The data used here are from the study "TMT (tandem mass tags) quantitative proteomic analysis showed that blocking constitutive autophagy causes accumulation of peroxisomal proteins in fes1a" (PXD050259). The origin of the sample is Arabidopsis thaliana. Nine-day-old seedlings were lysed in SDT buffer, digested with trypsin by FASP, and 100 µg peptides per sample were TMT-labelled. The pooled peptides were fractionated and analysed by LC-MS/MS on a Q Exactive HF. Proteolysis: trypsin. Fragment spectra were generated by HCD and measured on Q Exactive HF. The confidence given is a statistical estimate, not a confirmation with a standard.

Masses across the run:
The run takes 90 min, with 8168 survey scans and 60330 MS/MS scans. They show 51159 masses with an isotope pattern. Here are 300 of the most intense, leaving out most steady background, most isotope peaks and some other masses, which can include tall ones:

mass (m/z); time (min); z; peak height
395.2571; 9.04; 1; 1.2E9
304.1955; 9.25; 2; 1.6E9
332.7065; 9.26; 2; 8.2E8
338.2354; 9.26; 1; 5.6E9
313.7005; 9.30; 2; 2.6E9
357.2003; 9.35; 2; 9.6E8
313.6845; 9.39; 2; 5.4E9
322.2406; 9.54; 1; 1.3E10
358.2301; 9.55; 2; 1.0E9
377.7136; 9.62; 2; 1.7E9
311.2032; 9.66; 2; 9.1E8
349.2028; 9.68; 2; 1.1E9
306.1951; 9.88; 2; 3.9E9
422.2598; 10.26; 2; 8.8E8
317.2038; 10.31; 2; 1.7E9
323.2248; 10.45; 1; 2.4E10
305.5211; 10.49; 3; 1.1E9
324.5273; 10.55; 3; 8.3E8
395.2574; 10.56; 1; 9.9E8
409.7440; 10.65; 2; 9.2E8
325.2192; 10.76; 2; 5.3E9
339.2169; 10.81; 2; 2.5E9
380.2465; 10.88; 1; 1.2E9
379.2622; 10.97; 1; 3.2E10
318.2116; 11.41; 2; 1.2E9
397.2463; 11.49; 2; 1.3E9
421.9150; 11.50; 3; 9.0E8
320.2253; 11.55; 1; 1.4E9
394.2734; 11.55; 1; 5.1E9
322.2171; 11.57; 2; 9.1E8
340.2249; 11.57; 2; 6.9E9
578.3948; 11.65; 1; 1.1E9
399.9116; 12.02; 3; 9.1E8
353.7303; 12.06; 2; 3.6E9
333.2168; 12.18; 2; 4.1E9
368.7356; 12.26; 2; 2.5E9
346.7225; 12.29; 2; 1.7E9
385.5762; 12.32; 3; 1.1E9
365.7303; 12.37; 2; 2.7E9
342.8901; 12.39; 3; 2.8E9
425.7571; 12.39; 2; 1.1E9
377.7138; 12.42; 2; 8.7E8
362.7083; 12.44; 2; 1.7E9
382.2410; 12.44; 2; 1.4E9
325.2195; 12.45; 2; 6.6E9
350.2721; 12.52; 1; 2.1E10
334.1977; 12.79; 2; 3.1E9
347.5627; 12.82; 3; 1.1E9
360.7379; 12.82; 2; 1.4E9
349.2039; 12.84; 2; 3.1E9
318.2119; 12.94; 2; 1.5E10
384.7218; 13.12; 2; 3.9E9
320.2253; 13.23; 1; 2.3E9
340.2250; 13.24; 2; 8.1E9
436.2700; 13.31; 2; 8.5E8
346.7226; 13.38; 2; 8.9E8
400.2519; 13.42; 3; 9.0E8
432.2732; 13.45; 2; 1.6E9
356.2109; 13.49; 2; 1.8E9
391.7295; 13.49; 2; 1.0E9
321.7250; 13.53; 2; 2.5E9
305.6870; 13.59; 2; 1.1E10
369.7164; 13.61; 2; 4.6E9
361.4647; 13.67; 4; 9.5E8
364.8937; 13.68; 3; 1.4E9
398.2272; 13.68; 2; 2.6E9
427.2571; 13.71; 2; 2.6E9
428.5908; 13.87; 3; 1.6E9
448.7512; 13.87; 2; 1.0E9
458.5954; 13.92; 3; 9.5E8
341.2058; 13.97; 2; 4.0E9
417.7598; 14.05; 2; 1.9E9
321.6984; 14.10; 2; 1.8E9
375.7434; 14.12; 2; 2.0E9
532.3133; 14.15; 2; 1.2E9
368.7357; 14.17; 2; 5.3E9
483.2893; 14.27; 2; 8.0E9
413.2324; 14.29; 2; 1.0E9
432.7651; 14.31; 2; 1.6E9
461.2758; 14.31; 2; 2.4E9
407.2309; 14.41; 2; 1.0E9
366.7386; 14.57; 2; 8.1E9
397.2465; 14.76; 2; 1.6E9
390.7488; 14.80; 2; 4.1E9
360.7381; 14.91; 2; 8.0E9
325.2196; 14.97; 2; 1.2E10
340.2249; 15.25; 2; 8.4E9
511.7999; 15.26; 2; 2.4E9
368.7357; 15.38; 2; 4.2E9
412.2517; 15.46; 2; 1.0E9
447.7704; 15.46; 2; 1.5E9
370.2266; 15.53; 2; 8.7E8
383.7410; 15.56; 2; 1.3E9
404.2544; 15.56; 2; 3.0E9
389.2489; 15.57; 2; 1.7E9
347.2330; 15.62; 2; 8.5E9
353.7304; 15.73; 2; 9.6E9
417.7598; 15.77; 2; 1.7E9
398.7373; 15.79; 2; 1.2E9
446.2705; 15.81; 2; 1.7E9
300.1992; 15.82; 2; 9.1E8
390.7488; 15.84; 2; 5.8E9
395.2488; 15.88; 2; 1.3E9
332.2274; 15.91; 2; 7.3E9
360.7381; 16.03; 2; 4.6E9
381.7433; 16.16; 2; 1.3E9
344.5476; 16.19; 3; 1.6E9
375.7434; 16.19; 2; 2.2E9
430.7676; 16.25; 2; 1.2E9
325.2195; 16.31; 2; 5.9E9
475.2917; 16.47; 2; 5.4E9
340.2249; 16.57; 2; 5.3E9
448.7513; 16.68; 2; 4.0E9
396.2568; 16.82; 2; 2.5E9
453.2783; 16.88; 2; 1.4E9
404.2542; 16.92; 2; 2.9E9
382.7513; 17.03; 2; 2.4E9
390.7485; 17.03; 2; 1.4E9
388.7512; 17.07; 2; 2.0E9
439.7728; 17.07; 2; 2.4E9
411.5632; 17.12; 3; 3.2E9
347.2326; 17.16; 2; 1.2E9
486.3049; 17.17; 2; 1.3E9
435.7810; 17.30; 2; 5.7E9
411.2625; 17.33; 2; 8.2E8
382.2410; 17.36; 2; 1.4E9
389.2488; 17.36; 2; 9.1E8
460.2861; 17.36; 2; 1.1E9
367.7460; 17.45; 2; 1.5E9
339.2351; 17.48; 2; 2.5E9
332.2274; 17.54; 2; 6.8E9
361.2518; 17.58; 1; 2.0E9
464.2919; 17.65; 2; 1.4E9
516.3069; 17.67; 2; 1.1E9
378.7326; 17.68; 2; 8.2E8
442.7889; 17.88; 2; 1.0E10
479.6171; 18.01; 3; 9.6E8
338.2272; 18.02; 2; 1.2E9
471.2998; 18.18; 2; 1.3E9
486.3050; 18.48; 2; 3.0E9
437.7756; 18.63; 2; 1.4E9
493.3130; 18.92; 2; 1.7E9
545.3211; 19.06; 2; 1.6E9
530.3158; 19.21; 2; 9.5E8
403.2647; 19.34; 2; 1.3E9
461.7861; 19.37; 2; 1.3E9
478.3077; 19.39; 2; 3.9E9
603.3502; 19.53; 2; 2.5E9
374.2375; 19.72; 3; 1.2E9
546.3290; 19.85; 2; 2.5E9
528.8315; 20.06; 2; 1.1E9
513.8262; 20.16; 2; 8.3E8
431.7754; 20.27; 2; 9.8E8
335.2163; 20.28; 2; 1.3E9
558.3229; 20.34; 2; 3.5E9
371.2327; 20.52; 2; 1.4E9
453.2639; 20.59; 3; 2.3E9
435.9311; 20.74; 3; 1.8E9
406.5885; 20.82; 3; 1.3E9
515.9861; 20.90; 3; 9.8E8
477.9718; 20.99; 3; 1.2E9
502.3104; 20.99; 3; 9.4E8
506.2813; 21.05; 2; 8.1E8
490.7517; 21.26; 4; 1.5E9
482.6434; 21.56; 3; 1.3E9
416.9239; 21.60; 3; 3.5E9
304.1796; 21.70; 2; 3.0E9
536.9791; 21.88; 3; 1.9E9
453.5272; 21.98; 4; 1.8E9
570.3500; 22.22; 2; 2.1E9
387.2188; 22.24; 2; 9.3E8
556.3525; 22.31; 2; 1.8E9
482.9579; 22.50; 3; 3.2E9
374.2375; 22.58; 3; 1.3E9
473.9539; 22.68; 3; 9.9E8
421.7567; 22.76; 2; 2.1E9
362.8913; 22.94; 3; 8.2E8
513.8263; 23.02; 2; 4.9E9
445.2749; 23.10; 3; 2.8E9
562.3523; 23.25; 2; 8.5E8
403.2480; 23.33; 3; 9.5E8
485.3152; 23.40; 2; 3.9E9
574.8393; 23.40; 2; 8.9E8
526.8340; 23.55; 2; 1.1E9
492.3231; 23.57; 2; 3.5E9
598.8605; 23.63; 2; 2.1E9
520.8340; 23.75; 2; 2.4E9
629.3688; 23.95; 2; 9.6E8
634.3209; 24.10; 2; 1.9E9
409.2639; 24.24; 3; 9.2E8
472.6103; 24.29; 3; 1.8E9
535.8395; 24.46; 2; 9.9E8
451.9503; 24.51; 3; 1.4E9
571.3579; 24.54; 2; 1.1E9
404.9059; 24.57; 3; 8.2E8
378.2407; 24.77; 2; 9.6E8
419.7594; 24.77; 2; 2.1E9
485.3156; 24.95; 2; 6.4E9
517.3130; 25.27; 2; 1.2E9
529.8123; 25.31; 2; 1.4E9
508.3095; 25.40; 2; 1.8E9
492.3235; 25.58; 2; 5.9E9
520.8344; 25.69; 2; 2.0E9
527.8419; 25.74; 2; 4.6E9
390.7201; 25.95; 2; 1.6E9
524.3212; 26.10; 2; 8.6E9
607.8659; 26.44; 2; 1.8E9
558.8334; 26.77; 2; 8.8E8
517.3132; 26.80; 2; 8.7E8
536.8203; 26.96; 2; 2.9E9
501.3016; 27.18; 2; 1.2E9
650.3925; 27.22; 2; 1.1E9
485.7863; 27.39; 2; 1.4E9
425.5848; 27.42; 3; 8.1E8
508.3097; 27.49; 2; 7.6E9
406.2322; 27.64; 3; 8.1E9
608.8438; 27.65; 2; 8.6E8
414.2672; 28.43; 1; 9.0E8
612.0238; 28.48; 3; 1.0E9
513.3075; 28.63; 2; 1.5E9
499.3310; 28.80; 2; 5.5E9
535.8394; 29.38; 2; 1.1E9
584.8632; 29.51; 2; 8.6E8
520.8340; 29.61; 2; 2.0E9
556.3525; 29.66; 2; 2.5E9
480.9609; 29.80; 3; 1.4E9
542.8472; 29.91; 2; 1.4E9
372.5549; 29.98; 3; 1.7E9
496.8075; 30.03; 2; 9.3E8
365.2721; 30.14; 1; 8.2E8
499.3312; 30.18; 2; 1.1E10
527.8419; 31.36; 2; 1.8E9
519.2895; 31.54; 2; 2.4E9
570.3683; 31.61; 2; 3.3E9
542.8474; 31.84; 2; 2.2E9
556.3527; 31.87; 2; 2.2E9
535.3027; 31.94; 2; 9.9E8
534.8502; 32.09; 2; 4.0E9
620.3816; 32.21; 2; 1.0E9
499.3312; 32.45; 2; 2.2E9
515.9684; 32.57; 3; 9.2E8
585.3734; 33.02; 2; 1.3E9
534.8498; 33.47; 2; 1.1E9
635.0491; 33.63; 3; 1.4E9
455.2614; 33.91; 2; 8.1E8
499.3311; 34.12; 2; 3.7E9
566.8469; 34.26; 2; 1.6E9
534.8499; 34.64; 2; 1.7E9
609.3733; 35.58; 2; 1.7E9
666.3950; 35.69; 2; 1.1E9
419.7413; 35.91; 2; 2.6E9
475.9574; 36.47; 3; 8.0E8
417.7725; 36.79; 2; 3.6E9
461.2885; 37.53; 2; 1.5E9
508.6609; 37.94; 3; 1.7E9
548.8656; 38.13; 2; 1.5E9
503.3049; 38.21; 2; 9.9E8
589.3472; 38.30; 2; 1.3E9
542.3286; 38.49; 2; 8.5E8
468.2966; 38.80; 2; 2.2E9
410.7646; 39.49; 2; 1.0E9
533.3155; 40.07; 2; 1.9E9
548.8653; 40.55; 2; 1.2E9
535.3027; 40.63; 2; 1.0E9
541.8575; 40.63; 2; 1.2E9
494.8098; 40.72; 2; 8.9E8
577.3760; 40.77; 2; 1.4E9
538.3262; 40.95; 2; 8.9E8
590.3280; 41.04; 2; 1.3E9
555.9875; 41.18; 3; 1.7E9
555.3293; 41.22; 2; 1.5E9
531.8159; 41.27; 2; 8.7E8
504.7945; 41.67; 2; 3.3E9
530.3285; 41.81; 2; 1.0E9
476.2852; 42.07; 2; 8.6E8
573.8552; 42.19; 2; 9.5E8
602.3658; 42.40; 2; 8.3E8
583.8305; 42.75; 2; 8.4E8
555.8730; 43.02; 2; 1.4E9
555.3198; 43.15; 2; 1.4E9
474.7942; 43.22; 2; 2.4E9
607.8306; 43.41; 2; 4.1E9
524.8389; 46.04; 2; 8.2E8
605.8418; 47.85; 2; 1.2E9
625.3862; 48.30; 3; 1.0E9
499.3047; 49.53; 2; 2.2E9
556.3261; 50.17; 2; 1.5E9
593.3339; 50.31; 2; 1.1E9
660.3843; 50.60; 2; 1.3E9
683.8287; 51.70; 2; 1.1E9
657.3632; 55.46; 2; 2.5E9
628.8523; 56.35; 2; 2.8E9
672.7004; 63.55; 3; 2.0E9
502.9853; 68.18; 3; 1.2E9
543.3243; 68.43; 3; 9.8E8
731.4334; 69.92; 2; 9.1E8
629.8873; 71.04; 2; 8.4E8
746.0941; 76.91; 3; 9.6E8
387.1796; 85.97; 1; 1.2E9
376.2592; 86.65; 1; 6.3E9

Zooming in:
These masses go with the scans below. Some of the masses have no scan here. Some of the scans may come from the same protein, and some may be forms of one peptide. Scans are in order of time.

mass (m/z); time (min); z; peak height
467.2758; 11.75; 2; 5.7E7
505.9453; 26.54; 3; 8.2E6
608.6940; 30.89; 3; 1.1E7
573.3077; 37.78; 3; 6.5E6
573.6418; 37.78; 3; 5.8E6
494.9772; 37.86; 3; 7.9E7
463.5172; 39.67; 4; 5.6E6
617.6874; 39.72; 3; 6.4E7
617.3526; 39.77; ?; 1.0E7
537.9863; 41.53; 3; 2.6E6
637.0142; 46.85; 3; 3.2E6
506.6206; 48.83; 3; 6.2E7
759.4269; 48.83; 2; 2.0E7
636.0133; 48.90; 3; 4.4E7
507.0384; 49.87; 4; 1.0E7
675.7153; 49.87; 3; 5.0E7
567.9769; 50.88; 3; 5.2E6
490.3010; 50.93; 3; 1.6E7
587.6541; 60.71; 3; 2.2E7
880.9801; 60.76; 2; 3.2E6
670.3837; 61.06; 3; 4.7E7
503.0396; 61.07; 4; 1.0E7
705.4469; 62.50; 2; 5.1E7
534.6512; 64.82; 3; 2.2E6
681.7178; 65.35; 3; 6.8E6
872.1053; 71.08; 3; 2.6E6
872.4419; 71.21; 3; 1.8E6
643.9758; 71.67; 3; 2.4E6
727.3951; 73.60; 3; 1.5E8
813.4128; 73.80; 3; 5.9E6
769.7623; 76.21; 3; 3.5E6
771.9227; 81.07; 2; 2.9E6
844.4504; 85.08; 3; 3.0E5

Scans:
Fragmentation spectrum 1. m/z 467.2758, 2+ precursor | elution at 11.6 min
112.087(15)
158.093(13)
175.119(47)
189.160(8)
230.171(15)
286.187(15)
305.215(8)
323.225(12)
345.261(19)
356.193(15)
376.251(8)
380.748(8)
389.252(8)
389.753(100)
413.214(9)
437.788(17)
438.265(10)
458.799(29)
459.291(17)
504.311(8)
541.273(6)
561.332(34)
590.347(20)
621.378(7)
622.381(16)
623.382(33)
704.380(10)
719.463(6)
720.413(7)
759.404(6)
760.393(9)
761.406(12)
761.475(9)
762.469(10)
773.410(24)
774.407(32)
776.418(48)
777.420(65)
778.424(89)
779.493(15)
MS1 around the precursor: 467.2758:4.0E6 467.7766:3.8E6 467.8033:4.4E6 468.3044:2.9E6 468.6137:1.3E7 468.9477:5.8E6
Top candidate: [+304.2071]-AAGGPTR [very strong]
Protein: T-complex protein 1 subunit delta (CCT4, Q9LV21)
Annotated peaks: 175.119 (y1) | 561.332 (b4) | 356.193 (y3-NH3) | 112.087 (immonium R-NH3) | 158.093 (y1-NH3) | 413.214 (y4-NH3) | 504.311 (b3) | 305.215 (cleaved tag) | 376.251 (b1) | 541.273 (y6-NH3)

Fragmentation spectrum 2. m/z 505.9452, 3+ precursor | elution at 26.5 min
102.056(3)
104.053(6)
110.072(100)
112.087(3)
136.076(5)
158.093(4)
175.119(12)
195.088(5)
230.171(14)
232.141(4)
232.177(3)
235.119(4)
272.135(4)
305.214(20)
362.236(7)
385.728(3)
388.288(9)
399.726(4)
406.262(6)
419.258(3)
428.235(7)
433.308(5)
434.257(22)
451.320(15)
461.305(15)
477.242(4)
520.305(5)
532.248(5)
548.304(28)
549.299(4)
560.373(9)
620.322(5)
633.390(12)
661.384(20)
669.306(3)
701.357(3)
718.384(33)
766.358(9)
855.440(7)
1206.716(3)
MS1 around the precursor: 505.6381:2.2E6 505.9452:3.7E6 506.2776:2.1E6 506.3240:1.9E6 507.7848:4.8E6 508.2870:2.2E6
Top candidate: [+304.2071]-ENLHGLASTNR [very strong]
Protein: Small ribosomal subunit protein uS7m (RPS7, P92557)
Annotated peaks: 110.072 (immonium H) | 718.384 (y7) | 548.304 (b2) | 434.257 (b1) | 661.384 (b3) | 305.214 (cleaved tag) | 633.390 (a3) | 175.119 (y1) | 855.440 (y8) | 428.235 (b5^2+) | 406.262 (a1) | 195.088 (int. HG) | 158.093 (y1-NH3) | 477.242 (y4) | 272.135 (y2-NH3) | 399.726 (b4^2+) | 701.357 (y7-NH3) | 102.056 (immonium E) | 112.087 (immonium R-NH3)

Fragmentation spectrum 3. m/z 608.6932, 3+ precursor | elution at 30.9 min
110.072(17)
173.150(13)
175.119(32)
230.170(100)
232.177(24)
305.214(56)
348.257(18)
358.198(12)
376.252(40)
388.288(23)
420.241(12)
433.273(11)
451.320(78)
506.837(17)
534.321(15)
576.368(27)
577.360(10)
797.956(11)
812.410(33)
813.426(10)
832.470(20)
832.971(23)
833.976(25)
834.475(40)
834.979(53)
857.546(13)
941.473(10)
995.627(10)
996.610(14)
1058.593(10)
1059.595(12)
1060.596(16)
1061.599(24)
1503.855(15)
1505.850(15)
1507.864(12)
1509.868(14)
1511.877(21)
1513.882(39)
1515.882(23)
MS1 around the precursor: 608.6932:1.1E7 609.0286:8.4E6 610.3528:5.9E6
Top candidate: [+304.2071]-AGTYDEK[+304.2071]K[+304.2071] [very strong]
Protein: Malate dehydrogenase 2, mitochondrial (At3g15020, Q9LKA3)
Annotated peaks: 451.320 (y1) | 305.214 (cleaved tag) | 376.252 (b1) | 812.410 (b5) | 348.257 (a1) | 506.837 (y3^2+) | 534.321 (b3) | 433.273 (b2)

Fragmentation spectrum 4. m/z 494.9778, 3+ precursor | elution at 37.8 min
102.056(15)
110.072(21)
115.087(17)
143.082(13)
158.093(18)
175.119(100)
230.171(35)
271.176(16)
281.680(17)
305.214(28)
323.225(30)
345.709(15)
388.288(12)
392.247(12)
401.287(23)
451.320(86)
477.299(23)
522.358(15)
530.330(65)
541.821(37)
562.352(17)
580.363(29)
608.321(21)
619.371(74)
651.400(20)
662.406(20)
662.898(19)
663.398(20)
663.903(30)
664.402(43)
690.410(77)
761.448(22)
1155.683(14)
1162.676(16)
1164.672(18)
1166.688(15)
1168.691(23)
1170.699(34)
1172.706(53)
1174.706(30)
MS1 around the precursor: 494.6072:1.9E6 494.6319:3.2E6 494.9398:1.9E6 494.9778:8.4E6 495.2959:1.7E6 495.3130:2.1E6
Top candidate: [+304.2071]-K[+304.2071]TDEILR [weak]
Protein: Glutathione reductase, cytosolic (At3g24170, P48641), if the peptide is right
Annotated peaks: 175.119 (y1) | 530.330 (y4) | 541.821 (b4^2+) | 305.214 (cleaved tag) | 401.287 (y3) | 477.299 (b3^2+) | 158.093 (y1-NH3) | 271.176 (y2-NH3) | 102.056 (immonium E)

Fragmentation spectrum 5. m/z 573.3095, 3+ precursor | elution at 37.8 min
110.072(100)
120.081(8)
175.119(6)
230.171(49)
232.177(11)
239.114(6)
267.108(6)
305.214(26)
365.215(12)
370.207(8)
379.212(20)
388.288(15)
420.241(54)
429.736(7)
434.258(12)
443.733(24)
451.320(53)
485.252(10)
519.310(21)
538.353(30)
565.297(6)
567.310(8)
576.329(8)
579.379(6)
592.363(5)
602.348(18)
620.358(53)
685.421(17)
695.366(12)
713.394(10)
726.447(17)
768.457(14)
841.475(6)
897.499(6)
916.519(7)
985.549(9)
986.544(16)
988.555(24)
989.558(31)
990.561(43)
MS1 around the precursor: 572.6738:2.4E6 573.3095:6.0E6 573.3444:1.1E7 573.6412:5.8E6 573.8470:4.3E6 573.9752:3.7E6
Top candidate: [+304.2071]-DVTHEM[+15.9949]FSK[+304.2071] [very strong]
Protein: Vesicle-associated protein 1-2 (PVA12, Q9SHC8)
Annotated peaks: 110.072 (immonium H) | 420.241 (b1) | 620.358 (b3) | 451.320 (y1) | 538.353 (y2) | 305.214 (cleaved tag) | 443.733 (b5^2+) | 519.310 (b2) | 379.212 (b4^2+) | 602.348 (b3-H2O) | 685.421 (y3) | 768.457 (y4-CH4SO) | 567.310 (p-H2O^3+) | 370.207 (b4-H2O^2+) | 120.081 (immonium F) | 897.499 (y5-CH4SO) | 239.114 (int. TH) | 267.108 (int. HE) | 592.363 (a3)

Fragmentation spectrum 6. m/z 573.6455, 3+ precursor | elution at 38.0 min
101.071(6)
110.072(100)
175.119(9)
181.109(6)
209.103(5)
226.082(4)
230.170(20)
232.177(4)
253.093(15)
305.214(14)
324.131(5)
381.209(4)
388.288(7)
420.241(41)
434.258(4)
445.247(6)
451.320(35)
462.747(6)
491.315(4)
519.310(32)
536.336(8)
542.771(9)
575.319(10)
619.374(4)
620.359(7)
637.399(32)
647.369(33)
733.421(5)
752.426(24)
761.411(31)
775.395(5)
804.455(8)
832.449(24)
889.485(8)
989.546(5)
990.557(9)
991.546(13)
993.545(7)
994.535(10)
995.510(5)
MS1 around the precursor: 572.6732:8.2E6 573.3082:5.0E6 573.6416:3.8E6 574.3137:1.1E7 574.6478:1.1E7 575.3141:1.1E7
Top candidate: [+304.2071]-DVTHEM[+15.9949]FSK[+304.2071] isolated at M+1 [strong]
Protein: Vesicle-associated protein 1-2 (PVA12, Q9SHC8)
Annotated peaks: 110.072 (immonium H) | 420.241 (b1) | 451.320 (y1) | 519.310 (b2) | 832.449 (y4) | 305.214 (cleaved tag) | 620.359 (b3) | 491.315 (a2)

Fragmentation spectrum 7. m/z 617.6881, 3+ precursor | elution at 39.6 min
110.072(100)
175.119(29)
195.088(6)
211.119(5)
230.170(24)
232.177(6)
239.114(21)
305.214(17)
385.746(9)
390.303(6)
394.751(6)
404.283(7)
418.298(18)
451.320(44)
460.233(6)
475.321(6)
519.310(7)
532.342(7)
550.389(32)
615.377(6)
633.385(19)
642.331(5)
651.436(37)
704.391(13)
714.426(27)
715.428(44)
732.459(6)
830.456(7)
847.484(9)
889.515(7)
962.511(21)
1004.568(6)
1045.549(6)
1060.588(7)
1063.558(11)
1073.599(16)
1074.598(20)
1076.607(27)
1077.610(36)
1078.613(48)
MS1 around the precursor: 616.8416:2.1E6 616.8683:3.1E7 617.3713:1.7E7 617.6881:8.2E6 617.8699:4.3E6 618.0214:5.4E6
Top candidate: [+304.2071]-LGGTVDDTHTVK[+304.2071] [very strong]
Protein: T-complex protein 1 subunit delta (CCT4, Q9LV21)
Annotated peaks: 110.072 (immonium H) | 451.320 (y1) | 651.436 (y3) | 550.389 (y2) | 962.511 (b7) | 239.114 (int. TH) | 633.385 (b4) | 418.298 (b1) | 305.214 (cleaved tag) | 1063.558 (b8) | 385.746 (y4-H2O^2+) | 847.484 (b6) | 532.342 (b3) | 1004.568 (y6) | 390.303 (a1) | 732.459 (b5) | 615.377 (b4-H2O) | 1045.549 (b8-H2O) | 475.321 (b2) | 394.751 (y4^2+) | 642.331 (b10-H2O^2+) | 211.119 (int. TH-CO)

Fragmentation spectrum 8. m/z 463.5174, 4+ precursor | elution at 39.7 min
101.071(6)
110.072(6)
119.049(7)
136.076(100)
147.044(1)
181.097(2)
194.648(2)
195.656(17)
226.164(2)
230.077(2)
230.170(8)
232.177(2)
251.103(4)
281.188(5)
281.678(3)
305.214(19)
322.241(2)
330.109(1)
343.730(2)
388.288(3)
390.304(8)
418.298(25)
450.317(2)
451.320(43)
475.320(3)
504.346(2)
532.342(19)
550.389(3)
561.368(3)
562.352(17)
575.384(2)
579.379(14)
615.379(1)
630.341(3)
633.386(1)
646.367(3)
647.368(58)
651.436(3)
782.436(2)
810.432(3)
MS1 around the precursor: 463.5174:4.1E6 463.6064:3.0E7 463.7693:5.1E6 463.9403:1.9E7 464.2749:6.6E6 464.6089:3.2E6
The same neutral mass as scan 7, at another charge and at about the same time. Shared peaks include scan 7's b1, b2, b3, b4, y1, y2 and y3.
Top candidate: [+304.2071]-LGGTVDDTHTVK[+304.2071] [very strong]
Protein: T-complex protein 1 subunit delta (CCT4, Q9LV21)
Annotated peaks: 451.320 (y1) | 418.298 (b1) | 305.214 (cleaved tag) | 532.342 (b3) | 390.304 (a1) | 110.072 (immonium H) | 651.436 (y3) | 475.320 (b2) | 550.389 (y2) | 504.346 (a3) | 226.164 (y1^2+) | 633.386 (b4) | 615.379 (b4-H2O)

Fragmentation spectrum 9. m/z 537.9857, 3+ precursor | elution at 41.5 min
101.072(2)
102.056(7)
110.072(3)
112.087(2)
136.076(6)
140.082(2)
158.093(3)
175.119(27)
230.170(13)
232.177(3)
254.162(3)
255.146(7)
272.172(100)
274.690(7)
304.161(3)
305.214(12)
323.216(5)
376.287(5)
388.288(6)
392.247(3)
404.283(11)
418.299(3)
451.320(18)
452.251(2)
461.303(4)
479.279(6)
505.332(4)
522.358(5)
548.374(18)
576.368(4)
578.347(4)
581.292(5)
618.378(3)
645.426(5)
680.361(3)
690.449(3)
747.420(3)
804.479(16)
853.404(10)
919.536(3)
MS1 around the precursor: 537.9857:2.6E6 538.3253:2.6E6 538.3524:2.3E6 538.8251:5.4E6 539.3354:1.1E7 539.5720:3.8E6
Top candidate: [+304.2071]-M[+15.9949]EVLQPAAK[+304.2071] isolated at M+1 [strong]
Protein: T-complex protein 1 subunit delta (CCT4, Q9LV21)
Annotated peaks: 451.320 (y1) | 305.214 (cleaved tag) | 102.056 (immonium E) | 581.292 (b2) | 522.358 (y2) | 576.368 (y3-NH3) | 505.332 (y2-NH3) | 690.449 (y4) | 680.361 (b3) | 101.072 (immonium Q) | 452.251 (b1)

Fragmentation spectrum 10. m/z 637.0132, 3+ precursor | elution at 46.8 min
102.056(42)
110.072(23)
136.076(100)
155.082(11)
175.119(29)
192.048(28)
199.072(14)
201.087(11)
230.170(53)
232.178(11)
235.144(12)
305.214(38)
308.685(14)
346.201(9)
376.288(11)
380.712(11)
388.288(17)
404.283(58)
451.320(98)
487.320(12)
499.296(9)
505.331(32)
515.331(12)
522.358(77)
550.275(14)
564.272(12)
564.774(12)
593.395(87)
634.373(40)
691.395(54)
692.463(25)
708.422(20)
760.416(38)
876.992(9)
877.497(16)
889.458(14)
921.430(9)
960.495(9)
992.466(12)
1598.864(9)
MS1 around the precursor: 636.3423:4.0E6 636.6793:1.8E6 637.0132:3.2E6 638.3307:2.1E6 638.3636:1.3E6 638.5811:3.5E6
Top candidate: [+304.2071]-VTEGC[+57.0215]EAYVAAK[+304.2071] isolated at M+3 [very strong]
Protein: Bifunctional L-3-cyanoalanine synthase/cysteine synthase C1, mitochondrial (CYSC1, Q9S757)
Annotated peaks: 136.076 (immonium Y) | 451.320 (y1) | 593.395 (y3) | 522.358 (y2) | 404.283 (b1) | 691.395 (b4) | 102.056 (immonium E) | 634.373 (b3) | 305.214 (cleaved tag) | 505.331 (b2) | 692.463 (y4) | 487.320 (b2-H2O) | 201.087 (int. EA) | 376.288 (a1)

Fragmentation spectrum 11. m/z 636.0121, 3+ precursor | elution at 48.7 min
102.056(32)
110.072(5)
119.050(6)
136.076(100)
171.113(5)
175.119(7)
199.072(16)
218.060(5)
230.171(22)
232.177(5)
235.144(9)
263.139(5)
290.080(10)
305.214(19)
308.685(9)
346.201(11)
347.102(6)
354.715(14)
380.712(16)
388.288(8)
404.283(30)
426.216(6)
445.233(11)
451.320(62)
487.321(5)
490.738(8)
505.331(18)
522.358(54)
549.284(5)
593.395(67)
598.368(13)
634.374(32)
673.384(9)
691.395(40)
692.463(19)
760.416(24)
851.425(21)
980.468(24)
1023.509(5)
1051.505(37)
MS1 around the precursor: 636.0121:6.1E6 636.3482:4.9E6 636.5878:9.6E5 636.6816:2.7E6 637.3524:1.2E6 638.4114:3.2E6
Top candidate: [+304.2071]-VTEGC[+57.0215]EAYVAAK[+304.2071] [very strong]
Protein: Bifunctional L-3-cyanoalanine synthase/cysteine synthase C1, mitochondrial (CYSC1, Q9S757)
Annotated peaks: 136.076 (immonium Y) | 593.395 (y3) | 451.320 (y1) | 522.358 (y2) | 691.395 (b4) | 1051.505 (b7) | 102.056 (immonium E) | 634.374 (b3) | 404.283 (b1) | 980.468 (b6) | 851.425 (b5) | 692.463 (y4) | 305.214 (cleaved tag) | 505.331 (b2) | 290.080 (int. C[+57.0215]E) | 235.144 (int. YV-CO) | 673.384 (b4-H2O) | 347.102 (int. EGC[+57.0215]) | 1023.509 (a7) | 171.113 (int. VA) | 487.321 (b2-H2O) | 263.139 (int. YV) | 218.060 (int. GC[+57.0215])

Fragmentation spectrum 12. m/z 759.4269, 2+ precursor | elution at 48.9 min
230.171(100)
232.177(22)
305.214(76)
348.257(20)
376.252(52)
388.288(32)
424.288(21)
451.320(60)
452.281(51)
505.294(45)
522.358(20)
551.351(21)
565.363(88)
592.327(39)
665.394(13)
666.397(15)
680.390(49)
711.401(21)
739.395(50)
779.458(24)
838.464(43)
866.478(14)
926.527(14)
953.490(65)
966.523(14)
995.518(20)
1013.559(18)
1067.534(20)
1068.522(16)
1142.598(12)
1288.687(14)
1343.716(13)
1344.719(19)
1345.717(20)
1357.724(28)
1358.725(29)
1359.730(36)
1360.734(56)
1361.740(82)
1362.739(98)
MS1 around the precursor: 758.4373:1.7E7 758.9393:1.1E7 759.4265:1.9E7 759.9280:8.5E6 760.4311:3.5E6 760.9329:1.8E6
Top candidate: [+304.2071]-AESFVDNK[+304.2071] [very strong]
Protein: T-complex protein 1 subunit delta (CCT4, Q9LV21)
Annotated peaks: 565.363 (y2) | 305.214 (cleaved tag) | 953.490 (b6) | 451.320 (y1) | 376.252 (b1) | 739.395 (b4) | 680.390 (y3) | 505.294 (b2) | 838.464 (b5) | 592.327 (b3) | 779.458 (y4) | 711.401 (a4) | 1067.534 (b7) | 348.257 (a1) | 1013.559 (y6) | 926.527 (y5) | 1142.598 (y7)

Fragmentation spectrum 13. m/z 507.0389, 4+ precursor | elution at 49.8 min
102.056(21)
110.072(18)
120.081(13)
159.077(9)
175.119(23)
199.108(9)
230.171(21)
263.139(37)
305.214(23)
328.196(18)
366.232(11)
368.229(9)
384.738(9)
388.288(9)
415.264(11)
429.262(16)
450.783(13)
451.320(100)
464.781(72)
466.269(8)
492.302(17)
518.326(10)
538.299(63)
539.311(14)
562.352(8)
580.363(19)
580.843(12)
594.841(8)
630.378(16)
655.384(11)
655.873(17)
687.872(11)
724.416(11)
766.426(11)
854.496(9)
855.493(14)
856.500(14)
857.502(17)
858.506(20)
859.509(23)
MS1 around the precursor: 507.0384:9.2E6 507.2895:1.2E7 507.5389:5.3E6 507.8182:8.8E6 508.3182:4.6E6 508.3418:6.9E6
Top candidate: [+304.2071]-DRPAIAM[+15.9949]IADAEK[+304.2071] [very strong]
Protein: Bifunctional L-3-cyanoalanine synthase/cysteine synthase C1, mitochondrial (CYSC1, Q9S757)
Annotated peaks: 451.320 (y1) | 464.781 (b6^2+) | 538.299 (b7^2+) | 305.214 (cleaved tag) | 102.056 (immonium E) | 580.363 (y2) | 328.196 (b3-H2O^2+) | 429.262 (b5^2+) | 766.426 (y4) | 687.872 (b10^2+) | 655.384 (b3-H2O) | 594.841 (b8^2+) | 562.352 (y2-H2O)

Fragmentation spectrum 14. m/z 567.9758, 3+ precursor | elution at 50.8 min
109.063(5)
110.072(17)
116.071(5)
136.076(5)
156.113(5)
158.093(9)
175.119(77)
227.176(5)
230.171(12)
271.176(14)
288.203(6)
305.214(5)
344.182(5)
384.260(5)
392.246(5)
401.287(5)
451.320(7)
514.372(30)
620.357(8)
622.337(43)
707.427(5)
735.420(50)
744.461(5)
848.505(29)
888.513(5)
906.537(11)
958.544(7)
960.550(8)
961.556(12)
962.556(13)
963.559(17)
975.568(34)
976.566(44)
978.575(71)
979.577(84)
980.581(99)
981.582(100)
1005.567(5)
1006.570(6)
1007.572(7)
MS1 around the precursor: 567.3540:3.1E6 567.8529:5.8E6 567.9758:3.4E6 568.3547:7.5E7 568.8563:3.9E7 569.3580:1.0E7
Top candidate: [+304.2071]-DVTHEMFSK[+304.2071] [weak] or [+304.2071]-QDFERSSLFLR [very weak]
More than one peptide fits the precursor and some of the fragments.
Protein: Vesicle-associated protein 1-2 (PVA12, Q9SHC8), if the peptide is right
Annotated peaks, taking the likeliest candidate: 110.072 (immonium H) | 620.357 (b3) | 451.320 (y1) | 392.246 (a1) | 305.214 (cleaved tag)

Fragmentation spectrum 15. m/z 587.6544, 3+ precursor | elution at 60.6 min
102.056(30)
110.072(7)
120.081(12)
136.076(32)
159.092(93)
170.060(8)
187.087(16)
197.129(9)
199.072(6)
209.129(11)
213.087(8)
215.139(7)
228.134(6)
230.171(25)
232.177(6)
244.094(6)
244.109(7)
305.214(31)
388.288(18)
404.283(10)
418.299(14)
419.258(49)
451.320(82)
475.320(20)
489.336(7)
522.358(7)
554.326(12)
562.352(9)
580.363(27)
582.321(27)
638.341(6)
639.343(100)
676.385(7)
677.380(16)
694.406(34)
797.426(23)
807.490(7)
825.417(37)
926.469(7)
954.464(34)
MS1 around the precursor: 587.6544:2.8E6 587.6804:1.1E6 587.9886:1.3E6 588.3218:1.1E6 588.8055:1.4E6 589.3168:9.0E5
Top candidate: [+304.2071]-NYGWEINEK[+304.2071] [very strong]
Protein: Glutathione reductase, cytosolic (At3g24170, P48641)
Annotated peaks: 639.343 (b3) | 159.092 (immonium W) | 451.320 (y1) | 419.258 (b1) | 825.417 (b4) | 954.464 (b5) | 694.406 (y3) | 136.076 (immonium Y) | 305.214 (cleaved tag) | 102.056 (immonium E) | 580.363 (y2) | 582.321 (b2) | 797.426 (a4) | 677.380 (y3-NH3) | 554.326 (a2) | 562.352 (y2-H2O) | 926.469 (a5) | 244.109 (int. GW) | 807.490 (y4) | 228.134 (int. IN) | 244.094 (int. NE)

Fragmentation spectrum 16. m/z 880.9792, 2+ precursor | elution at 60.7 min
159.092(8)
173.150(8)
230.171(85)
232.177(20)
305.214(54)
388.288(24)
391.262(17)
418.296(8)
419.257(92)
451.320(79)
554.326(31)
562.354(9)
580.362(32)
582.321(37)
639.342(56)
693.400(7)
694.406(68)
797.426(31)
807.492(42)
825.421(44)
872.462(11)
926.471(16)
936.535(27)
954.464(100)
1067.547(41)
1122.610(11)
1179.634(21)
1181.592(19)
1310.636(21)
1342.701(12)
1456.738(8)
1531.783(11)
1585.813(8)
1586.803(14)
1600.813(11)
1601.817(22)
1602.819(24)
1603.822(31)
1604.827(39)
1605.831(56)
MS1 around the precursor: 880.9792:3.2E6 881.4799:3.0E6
The same neutral mass as scan 15, at another charge and at about the same time. Recurring here: that scan's b2, b3, b4, b5, y1, y2, y3 and y4.
Top candidate: [+304.2071]-NYGWEINEK[+304.2071] [very strong]
Protein: Glutathione reductase, cytosolic (At3g24170, P48641)
Annotated peaks: 954.464 (b5) | 419.257 (b1) | 451.320 (y1) | 694.406 (y3) | 639.342 (b3) | 305.214 (cleaved tag) | 825.421 (b4) | 807.492 (y4) | 1067.547 (b6) | 582.321 (b2) | 580.362 (y2) | 797.426 (a4) | 554.326 (a2) | 936.535 (y5) | 1310.636 (b8) | 1179.634 (y7) | 1181.592 (b7) | 391.262 (a1) | 926.471 (a5) | 1342.701 (y8) | 872.462 (p-NH3^2+) | 1122.610 (y6) | 562.354 (y2-H2O) | 159.092 (immonium W)

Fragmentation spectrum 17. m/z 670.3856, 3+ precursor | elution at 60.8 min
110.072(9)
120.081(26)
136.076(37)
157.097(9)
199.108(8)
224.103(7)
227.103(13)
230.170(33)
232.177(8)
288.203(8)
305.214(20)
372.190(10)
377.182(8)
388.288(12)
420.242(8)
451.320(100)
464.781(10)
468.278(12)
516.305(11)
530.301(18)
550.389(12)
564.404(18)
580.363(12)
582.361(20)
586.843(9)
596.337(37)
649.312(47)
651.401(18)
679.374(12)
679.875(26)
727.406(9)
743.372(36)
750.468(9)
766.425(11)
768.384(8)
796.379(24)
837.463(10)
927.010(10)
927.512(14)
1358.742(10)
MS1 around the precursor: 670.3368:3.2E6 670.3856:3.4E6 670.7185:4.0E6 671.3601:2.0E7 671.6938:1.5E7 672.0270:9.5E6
Compared with scan 13, this peptide measures about 15.99 Da lighter. The peaks in common include that scan's b6^2+, y1, y2 and y4. Shifted by that mass, divided by the ion's charge: that scan's b7^2+ to 530.301, b8^2+ to 586.843, b10^2+ to 679.875.
Top candidate: [+304.2071]-DRPAIAMIADAEK[+304.2071] [very strong]
Protein: Bifunctional L-3-cyanoalanine synthase/cysteine synthase C1, mitochondrial (CYSC1, Q9S757)
Annotated peaks: 451.320 (y1) | 679.875 (b10^2+) | 305.214 (cleaved tag) | 530.301 (b7^2+) | 651.401 (y3) | 580.363 (y2) | 766.425 (y4) | 837.463 (y5) | 464.781 (b6^2+) | 1358.742 (b10) | 727.406 (b4-NH3) | 586.843 (b8^2+) | 420.242 (b1)

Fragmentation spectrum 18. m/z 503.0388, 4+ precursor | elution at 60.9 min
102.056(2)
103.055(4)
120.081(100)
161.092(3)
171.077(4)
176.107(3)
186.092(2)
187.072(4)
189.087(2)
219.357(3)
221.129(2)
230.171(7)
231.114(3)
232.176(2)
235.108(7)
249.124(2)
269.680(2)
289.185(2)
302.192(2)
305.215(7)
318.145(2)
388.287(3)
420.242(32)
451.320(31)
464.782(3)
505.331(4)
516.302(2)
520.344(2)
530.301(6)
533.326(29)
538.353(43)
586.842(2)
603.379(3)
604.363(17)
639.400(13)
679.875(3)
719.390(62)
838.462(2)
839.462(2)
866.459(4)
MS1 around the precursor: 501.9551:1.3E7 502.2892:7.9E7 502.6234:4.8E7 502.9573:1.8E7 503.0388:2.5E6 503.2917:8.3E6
The same neutral mass as scan 17, at another charge and at about the same time. Recurring here: scan 17's b1, b6^2+, b7^2+, b8^2+, b10^2+ and y1.
Top candidate: [+304.2071]-DRPAIAMIADAEK[+304.2071] [very strong]
Protein: Bifunctional L-3-cyanoalanine synthase/cysteine synthase C1, mitochondrial (CYSC1, Q9S757)
Annotated peaks: 420.242 (b1) | 451.320 (y1) | 305.215 (cleaved tag) | 530.301 (b7^2+) | 679.875 (b10^2+) | 464.782 (b6^2+) | 586.842 (b8^2+) | 102.056 (immonium E)
Probable second peptide in the scan: [+304.2071]-DIADFTSK[+304.2071], charge 3, m/z 502.29; its peaks: 533.326 (b2) | 538.353 (y2) | 604.363 (b3) | 639.400 (y3) | 719.390 (b4) | 866.459 (b5)

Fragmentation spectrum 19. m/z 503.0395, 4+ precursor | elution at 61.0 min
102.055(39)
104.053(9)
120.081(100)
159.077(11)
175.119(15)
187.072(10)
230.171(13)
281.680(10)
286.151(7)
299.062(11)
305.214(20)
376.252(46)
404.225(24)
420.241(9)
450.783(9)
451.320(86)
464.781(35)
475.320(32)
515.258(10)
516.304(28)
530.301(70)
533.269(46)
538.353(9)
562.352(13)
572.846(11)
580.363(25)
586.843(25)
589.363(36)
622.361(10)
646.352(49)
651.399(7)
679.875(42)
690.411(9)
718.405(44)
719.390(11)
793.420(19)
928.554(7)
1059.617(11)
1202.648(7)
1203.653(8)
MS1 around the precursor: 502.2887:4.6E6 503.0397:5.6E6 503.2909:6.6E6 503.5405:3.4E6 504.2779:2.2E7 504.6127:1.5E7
Same precursor as scan 18 and at about the same time. The peaks in common include that scan's b1, b6^2+, b7^2+, b8^2+, b10^2+ and y1.
Top candidate: [+304.2071]-DRPAIAMIADAEK[+304.2071] [very strong]
Protein: Bifunctional L-3-cyanoalanine synthase/cysteine synthase C1, mitochondrial (CYSC1, Q9S757)
Annotated peaks: 451.320 (y1) | 530.301 (b7^2+) | 679.875 (b10^2+) | 102.055 (immonium E) | 464.781 (b6^2+) | 586.843 (b8^2+) | 580.363 (y2) | 305.214 (cleaved tag) | 562.352 (y2-H2O) | 622.361 (b9^2+) | 281.680 (y2-H2O^2+) | 104.053 (immonium M) | 420.241 (b1) | 651.399 (y3) | 928.554 (b6)

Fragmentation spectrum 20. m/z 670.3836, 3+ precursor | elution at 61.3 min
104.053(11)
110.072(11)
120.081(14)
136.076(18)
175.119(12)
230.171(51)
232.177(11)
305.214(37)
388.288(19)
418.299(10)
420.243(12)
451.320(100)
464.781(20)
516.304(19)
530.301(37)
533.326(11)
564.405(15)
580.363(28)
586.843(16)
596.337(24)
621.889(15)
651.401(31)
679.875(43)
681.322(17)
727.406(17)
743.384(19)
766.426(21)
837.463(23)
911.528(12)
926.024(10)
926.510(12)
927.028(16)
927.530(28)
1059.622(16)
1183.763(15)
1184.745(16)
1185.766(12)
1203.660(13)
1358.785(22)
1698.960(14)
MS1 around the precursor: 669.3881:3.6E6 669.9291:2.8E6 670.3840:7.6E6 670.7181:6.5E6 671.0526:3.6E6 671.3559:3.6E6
The same neutral mass as scan 19, at another charge and at about the same time. Recurring here: that scan's b1, b6^2+, b7^2+, b8^2+, b10^2+, y1, y2 and y3.
Top candidate: [+304.2071]-DRPAIAMIADAEK[+304.2071] [very strong]
Protein: Bifunctional L-3-cyanoalanine synthase/cysteine synthase C1, mitochondrial (CYSC1, Q9S757)
Annotated peaks: 451.320 (y1) | 679.875 (b10^2+) | 530.301 (b7^2+) | 305.214 (cleaved tag) | 651.401 (y3) | 580.363 (y2) | 837.463 (y5) | 766.426 (y4) | 464.781 (b6^2+) | 727.406 (b4-NH3) | 586.843 (b8^2+) | 911.528 (b6-NH3) | 420.243 (b1) | 104.053 (immonium M)

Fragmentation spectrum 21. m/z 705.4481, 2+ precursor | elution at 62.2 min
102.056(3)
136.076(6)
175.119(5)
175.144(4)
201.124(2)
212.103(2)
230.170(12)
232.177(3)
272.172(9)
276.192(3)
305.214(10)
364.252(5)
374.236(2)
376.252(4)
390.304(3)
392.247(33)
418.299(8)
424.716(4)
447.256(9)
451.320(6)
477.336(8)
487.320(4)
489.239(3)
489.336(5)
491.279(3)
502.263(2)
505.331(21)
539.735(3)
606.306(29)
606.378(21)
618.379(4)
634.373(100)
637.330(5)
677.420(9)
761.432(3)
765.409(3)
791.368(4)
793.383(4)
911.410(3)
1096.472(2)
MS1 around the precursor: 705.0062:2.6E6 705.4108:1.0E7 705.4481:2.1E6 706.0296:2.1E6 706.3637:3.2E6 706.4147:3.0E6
Top candidate: unassigned

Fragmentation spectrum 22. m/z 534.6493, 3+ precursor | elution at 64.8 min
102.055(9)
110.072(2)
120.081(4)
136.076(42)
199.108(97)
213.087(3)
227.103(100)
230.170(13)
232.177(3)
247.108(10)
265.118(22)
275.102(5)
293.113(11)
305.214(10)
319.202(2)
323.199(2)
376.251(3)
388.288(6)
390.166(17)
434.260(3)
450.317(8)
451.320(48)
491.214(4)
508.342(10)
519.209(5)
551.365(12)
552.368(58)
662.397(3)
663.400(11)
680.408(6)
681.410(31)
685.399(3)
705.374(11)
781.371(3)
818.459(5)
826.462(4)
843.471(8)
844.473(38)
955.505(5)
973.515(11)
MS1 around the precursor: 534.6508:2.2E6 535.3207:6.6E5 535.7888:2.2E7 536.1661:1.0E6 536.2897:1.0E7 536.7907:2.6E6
Top candidate: [+304.2071]-AVDDLYIGK[+304.2071] [weak]
Protein: PTI1-like tyrosine-protein kinase 3 (PTI13, B9DFG5), if the peptide is right
Annotated peaks: 451.320 (y1) | 136.076 (immonium Y) | 705.374 (b4) | 305.214 (cleaved tag) | 508.342 (y2) | 818.459 (b5) | 376.251 (b1)

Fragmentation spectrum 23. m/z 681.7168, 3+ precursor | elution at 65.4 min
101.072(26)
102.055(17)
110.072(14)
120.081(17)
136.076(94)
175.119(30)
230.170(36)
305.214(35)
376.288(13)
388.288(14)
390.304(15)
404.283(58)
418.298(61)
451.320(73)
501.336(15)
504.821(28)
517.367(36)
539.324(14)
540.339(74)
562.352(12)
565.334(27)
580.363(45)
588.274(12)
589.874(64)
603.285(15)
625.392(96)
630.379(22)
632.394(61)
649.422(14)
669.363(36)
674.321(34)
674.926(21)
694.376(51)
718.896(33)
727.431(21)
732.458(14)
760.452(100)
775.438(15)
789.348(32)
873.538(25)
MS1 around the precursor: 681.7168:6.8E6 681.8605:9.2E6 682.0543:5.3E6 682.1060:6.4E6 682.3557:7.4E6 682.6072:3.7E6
Top candidate: [+304.2071]-VIDQIQSNNFEK[+304.2071] [very strong]
Protein: MATH domain-containing protein (At1g58270, A0A654EPE4)
Annotated peaks: 760.452 (b4) | 451.320 (y1) | 632.394 (b3) | 404.283 (b1) | 580.363 (y2) | 517.367 (b2) | 305.214 (cleaved tag) | 101.072 (immonium Q) | 873.538 (b5) | 727.431 (y3) | 120.081 (immonium F) | 102.055 (immonium E) | 732.458 (a4) | 376.288 (a1) | 562.352 (y2-H2O)

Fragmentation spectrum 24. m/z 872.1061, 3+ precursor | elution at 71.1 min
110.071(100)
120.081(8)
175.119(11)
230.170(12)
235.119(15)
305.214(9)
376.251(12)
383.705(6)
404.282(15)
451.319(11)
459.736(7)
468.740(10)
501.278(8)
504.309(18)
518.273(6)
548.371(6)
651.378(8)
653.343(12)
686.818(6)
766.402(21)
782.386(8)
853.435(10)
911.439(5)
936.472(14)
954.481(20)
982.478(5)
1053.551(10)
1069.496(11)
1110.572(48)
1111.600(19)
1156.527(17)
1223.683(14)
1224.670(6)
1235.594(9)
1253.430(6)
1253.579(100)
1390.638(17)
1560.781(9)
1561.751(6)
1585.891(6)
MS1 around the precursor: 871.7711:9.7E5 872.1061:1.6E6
Top candidate: [+304.2071]-AQFDSTVGIHPSSAEEFVTMR isolated at M+1 [very strong]
Protein: Glutathione reductase, cytosolic (At3g24170, P48641)
Annotated peaks: 1253.579 (y11) | 110.071 (immonium H) | 1110.572 (b8) | 766.402 (b4) | 954.481 (b6) | 504.309 (b2) | 1156.527 (y10) | 1390.638 (y12) | 235.119 (int. HP) | 936.472 (b6-H2O) | 653.343 (y5) | 376.251 (b1) | 175.119 (y1) | 1069.496 (y9) | 853.435 (b5) | 1053.551 (b7) | 305.214 (cleaved tag) | 782.386 (y6) | 120.081 (immonium F) | 651.378 (b3) | 686.818 (y12-H2O^2+)

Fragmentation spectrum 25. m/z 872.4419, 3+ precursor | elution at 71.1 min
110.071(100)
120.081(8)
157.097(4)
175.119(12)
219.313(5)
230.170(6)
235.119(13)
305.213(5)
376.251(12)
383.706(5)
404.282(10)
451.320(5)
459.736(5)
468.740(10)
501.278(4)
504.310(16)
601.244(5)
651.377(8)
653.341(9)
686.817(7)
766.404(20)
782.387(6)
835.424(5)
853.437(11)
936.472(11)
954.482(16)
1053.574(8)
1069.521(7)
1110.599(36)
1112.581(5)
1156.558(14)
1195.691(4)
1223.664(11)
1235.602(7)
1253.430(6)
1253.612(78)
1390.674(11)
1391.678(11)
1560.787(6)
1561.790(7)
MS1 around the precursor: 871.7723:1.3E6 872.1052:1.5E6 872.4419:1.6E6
Top candidate: [+304.2071]-AQFDSTVGIHPSSAEEFVTMR isolated at M+2 [very strong]
Protein: Glutathione reductase, cytosolic (At3g24170, P48641)
Annotated peaks: 110.071 (immonium H) | 766.404 (b4) | 954.482 (b6) | 504.310 (b2) | 235.119 (int. HP) | 376.251 (b1) | 175.119 (y1) | 936.472 (b6-H2O) | 853.437 (b5) | 1223.664 (b9) | 653.341 (y5) | 120.081 (immonium F) | 651.377 (b3) | 686.817 (y12-H2O^2+) | 782.387 (y6) | 305.213 (cleaved tag) | 835.424 (b5-H2O) | 601.244 (int. PSSAEE) | 157.097 (int. VG)

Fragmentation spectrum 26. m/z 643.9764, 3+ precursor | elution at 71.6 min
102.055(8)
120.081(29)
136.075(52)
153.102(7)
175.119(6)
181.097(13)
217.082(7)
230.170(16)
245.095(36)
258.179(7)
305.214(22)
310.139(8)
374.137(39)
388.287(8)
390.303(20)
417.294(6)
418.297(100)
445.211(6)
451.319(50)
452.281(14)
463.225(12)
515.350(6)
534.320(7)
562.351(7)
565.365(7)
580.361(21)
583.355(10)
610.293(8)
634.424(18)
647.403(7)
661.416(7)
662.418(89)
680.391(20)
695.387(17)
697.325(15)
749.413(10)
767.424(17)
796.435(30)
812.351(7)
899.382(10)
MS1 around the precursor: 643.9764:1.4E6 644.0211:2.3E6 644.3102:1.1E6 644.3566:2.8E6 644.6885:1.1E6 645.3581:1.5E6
Top candidate: [+304.2071]-FLDSYTSDSFSSGGR [very strong]
Protein: MATH domain-containing protein (At1g58270, A0A654EPE4)
Annotated peaks: 136.075 (immonium Y) | 120.081 (immonium F) | 305.214 (cleaved tag) | 680.391 (b3) | 767.424 (b4) | 697.325 (y7) | 452.281 (b1) | 463.225 (y5) | 749.413 (b4-H2O) | 899.382 (y9) | 610.293 (y6) | 812.351 (y8) | 565.365 (b2) | 175.119 (y1) | 445.211 (y5-H2O)

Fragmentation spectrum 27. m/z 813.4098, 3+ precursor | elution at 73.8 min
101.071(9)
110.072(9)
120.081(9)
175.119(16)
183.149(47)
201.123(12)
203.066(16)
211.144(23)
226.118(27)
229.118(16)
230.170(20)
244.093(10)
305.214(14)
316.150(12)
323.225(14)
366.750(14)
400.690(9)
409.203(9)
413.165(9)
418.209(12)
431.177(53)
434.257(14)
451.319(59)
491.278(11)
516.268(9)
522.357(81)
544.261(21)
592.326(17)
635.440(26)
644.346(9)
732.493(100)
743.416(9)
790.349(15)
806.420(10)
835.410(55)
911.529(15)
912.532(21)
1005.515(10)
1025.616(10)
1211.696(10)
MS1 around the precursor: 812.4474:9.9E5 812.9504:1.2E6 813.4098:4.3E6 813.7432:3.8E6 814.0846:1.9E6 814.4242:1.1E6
Top candidate: [+304.2071]-SPETSPIVTGFEVPVDC[+57.0215]SGR [weak]
Protein: Uncharacterized protein At2g46100 (O82358), if the peptide is right
Annotated peaks: 175.119 (y1) | 790.349 (y7) | 305.214 (cleaved tag) | 806.420 (b5) | 120.081 (immonium F)

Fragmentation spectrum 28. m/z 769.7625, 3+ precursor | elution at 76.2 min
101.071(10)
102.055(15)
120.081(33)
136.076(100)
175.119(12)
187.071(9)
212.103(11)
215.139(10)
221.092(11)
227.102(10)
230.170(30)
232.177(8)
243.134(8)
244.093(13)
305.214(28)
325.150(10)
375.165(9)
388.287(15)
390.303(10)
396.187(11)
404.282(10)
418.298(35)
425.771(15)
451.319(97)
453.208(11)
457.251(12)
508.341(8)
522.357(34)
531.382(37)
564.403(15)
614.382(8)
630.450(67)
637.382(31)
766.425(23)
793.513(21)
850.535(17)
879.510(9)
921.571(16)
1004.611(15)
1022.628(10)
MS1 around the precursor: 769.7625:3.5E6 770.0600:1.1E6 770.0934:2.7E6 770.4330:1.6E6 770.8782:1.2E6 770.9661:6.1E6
Top candidate: [+304.2071]-ILVYGATYGGELEDAK[+304.2071] [very strong]
Protein: Glutathione reductase, cytosolic (At3g24170, P48641)
Annotated peaks: 136.076 (immonium Y) | 451.319 (y1) | 630.450 (b3) | 531.382 (b2) | 418.298 (b1) | 522.357 (y2) | 637.382 (y3) | 305.214 (cleaved tag) | 766.425 (y4) | 793.513 (b4) | 850.535 (b5) | 921.571 (b6) | 102.055 (immonium E) | 1004.611 (b7-H2O) | 244.093 (int. GGE) | 221.092 (int. YG) | 390.303 (a1) | 215.139 (int. EL-CO) | 879.510 (y5) | 187.071 (int. GE) | 243.134 (int. EL)

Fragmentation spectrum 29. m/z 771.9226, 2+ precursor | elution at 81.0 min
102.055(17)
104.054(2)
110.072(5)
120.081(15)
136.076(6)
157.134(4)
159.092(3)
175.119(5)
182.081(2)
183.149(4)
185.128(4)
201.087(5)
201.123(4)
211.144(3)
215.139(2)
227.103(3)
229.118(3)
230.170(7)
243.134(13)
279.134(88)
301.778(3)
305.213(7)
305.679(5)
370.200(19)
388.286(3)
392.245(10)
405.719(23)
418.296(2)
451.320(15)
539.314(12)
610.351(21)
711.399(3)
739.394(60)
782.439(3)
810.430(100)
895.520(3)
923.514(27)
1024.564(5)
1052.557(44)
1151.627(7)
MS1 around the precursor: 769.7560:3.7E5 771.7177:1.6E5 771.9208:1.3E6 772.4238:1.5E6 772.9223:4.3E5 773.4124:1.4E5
Top candidate: [+304.2071]-SFAEALEVIPY [very strong]
Protein: T-complex protein 1 subunit delta (CCT4, Q9LV21)
Annotated peaks: 810.430 (b5) | 279.134 (y2) | 739.394 (b4) | 1052.557 (b7) | 923.514 (b6) | 610.351 (b3) | 102.055 (immonium E) | 120.081 (immonium F) | 243.134 (int. LE) | 539.314 (b2) | 392.245 (b1) | 1151.627 (b8) | 305.213 (cleaved tag) | 136.076 (immonium Y) | 201.087 (int. AE) | 1024.564 (a7) | 185.128 (int. AL) | 157.134 (int. AL-CO) | 201.123 (int. EV-CO) | 183.149 (int. IP-CO) | 895.520 (a6) | 711.399 (a4) | 229.118 (int. EV) | 782.439 (a5) | 211.144 (int. IP) | 182.081 (y1) | 215.139 (int. LE-CO)

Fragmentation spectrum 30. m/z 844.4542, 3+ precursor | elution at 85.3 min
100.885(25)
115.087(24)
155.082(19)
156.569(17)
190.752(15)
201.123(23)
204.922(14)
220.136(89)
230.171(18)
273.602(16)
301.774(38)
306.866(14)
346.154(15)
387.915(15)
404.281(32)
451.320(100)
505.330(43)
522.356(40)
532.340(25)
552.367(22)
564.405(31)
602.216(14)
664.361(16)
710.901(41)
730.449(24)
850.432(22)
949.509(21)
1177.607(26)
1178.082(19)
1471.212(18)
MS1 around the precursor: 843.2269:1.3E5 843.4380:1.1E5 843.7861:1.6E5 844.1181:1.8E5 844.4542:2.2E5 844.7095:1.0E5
Top candidate: no reliable match

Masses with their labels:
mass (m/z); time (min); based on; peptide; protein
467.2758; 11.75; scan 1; [+304.2071]-AAGGPTR; CCT4
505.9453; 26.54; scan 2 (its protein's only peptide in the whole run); [+304.2071]-ENLHGLASTNR; RPS7 (rests on one peptide)
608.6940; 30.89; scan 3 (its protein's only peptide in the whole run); [+304.2071]-AGTYDEK[+304.2071]K[+304.2071]; At3g15020 (rests on one peptide)
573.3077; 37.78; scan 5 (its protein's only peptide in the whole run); [+304.2071]-DVTHEM[+15.9949]FSK[+304.2071]; PVA12 (rests on one peptide)
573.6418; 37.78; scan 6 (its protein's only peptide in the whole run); [+304.2071]-DVTHEM[+15.9949]FSK[+304.2071] isolated at M+1; PVA12 (rests on one peptide)
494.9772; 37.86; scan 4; [+304.2071]-K[+304.2071]TDEILR (uncertain); At3g24170, if the peptide is right
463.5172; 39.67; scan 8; [+304.2071]-LGGTVDDTHTVK[+304.2071]; CCT4
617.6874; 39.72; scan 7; [+304.2071]-LGGTVDDTHTVK[+304.2071]; CCT4
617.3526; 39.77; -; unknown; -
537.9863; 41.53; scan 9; [+304.2071]-M[+15.9949]EVLQPAAK[+304.2071] isolated at M+1; CCT4
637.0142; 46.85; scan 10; [+304.2071]-VTEGC[+57.0215]EAYVAAK[+304.2071] isolated at M+3; CYSC1
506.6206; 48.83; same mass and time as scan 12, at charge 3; [+304.2071]-AESFVDNK[+304.2071]; CCT4
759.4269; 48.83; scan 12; [+304.2071]-AESFVDNK[+304.2071]; CCT4
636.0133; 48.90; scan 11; [+304.2071]-VTEGC[+57.0215]EAYVAAK[+304.2071]; CYSC1
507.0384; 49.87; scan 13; [+304.2071]-DRPAIAM[+15.9949]IADAEK[+304.2071]; CYSC1
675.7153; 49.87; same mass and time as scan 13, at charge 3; [+304.2071]-DRPAIAM[+15.9949]IADAEK[+304.2071]; CYSC1
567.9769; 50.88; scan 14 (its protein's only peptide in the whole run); [+304.2071]-DVTHEMFSK[+304.2071] (only a guess); PVA12, if the peptide is right (rests on one peptide)
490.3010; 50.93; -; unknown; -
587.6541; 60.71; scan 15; [+304.2071]-NYGWEINEK[+304.2071]; At3g24170
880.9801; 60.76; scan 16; [+304.2071]-NYGWEINEK[+304.2071]; At3g24170
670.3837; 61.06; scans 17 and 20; [+304.2071]-DRPAIAMIADAEK[+304.2071]; CYSC1
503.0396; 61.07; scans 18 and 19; [+304.2071]-DRPAIAMIADAEK[+304.2071]; CYSC1
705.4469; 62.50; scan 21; unknown; -
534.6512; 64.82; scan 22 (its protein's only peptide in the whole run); [+304.2071]-AVDDLYIGK[+304.2071] (only a guess); PTI13, if the peptide is right (rests on one peptide)
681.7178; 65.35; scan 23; [+304.2071]-VIDQIQSNNFEK[+304.2071]; MATH domain-containing protein (A0A654EPE4)
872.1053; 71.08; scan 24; [+304.2071]-AQFDSTVGIHPSSAEEFVTMR isolated at M+1; At3g24170
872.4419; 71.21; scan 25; [+304.2071]-AQFDSTVGIHPSSAEEFVTMR isolated at M+2; At3g24170
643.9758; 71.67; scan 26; [+304.2071]-FLDSYTSDSFSSGGR; MATH domain-containing protein (A0A654EPE4)
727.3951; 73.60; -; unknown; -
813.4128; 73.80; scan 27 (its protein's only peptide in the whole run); [+304.2071]-SPETSPIVTGFEVPVDC[+57.0215]SGR (uncertain); Uncharacterized protein At2g46100 (O82358), if the peptide is right (rests on one peptide)
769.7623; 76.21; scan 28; [+304.2071]-ILVYGATYGGELEDAK[+304.2071]; At3g24170
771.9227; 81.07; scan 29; [+304.2071]-SFAEALEVIPY; CCT4
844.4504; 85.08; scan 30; unknown; -

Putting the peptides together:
- Scans 1, 7, 8, 9, 12 and 29: 5 peptides of T-complex protein 1 subunit delta (CCT4, Q9LV21). These scans cover residues 17-24, 77-85, 210-221, 232-238 and 450-460 of its 536 residues.
- Scans 10, 11, 13, 17, 18, 19 and 20: 2 peptides of Bifunctional L-3-cyanoalanine synthase/cysteine synthase C1, mitochondrial (CYSC1, Q9S757). These scans cover residues 68-79 and 91-103 of its 368 residues.
- Scans 15, 16, 24, 25 and 28: 3 peptides of Glutathione reductase, cytosolic (At3g24170, P48641). These scans cover residues 83-107 and 463-483 of its 499 residues. Scan 4 may belong here too.
- Scans 23 and 26: 2 peptides of MATH domain-containing protein (At1g58270, A0A654EPE4). These scans cover residues 265-279 and 319-330 of its 396 residues.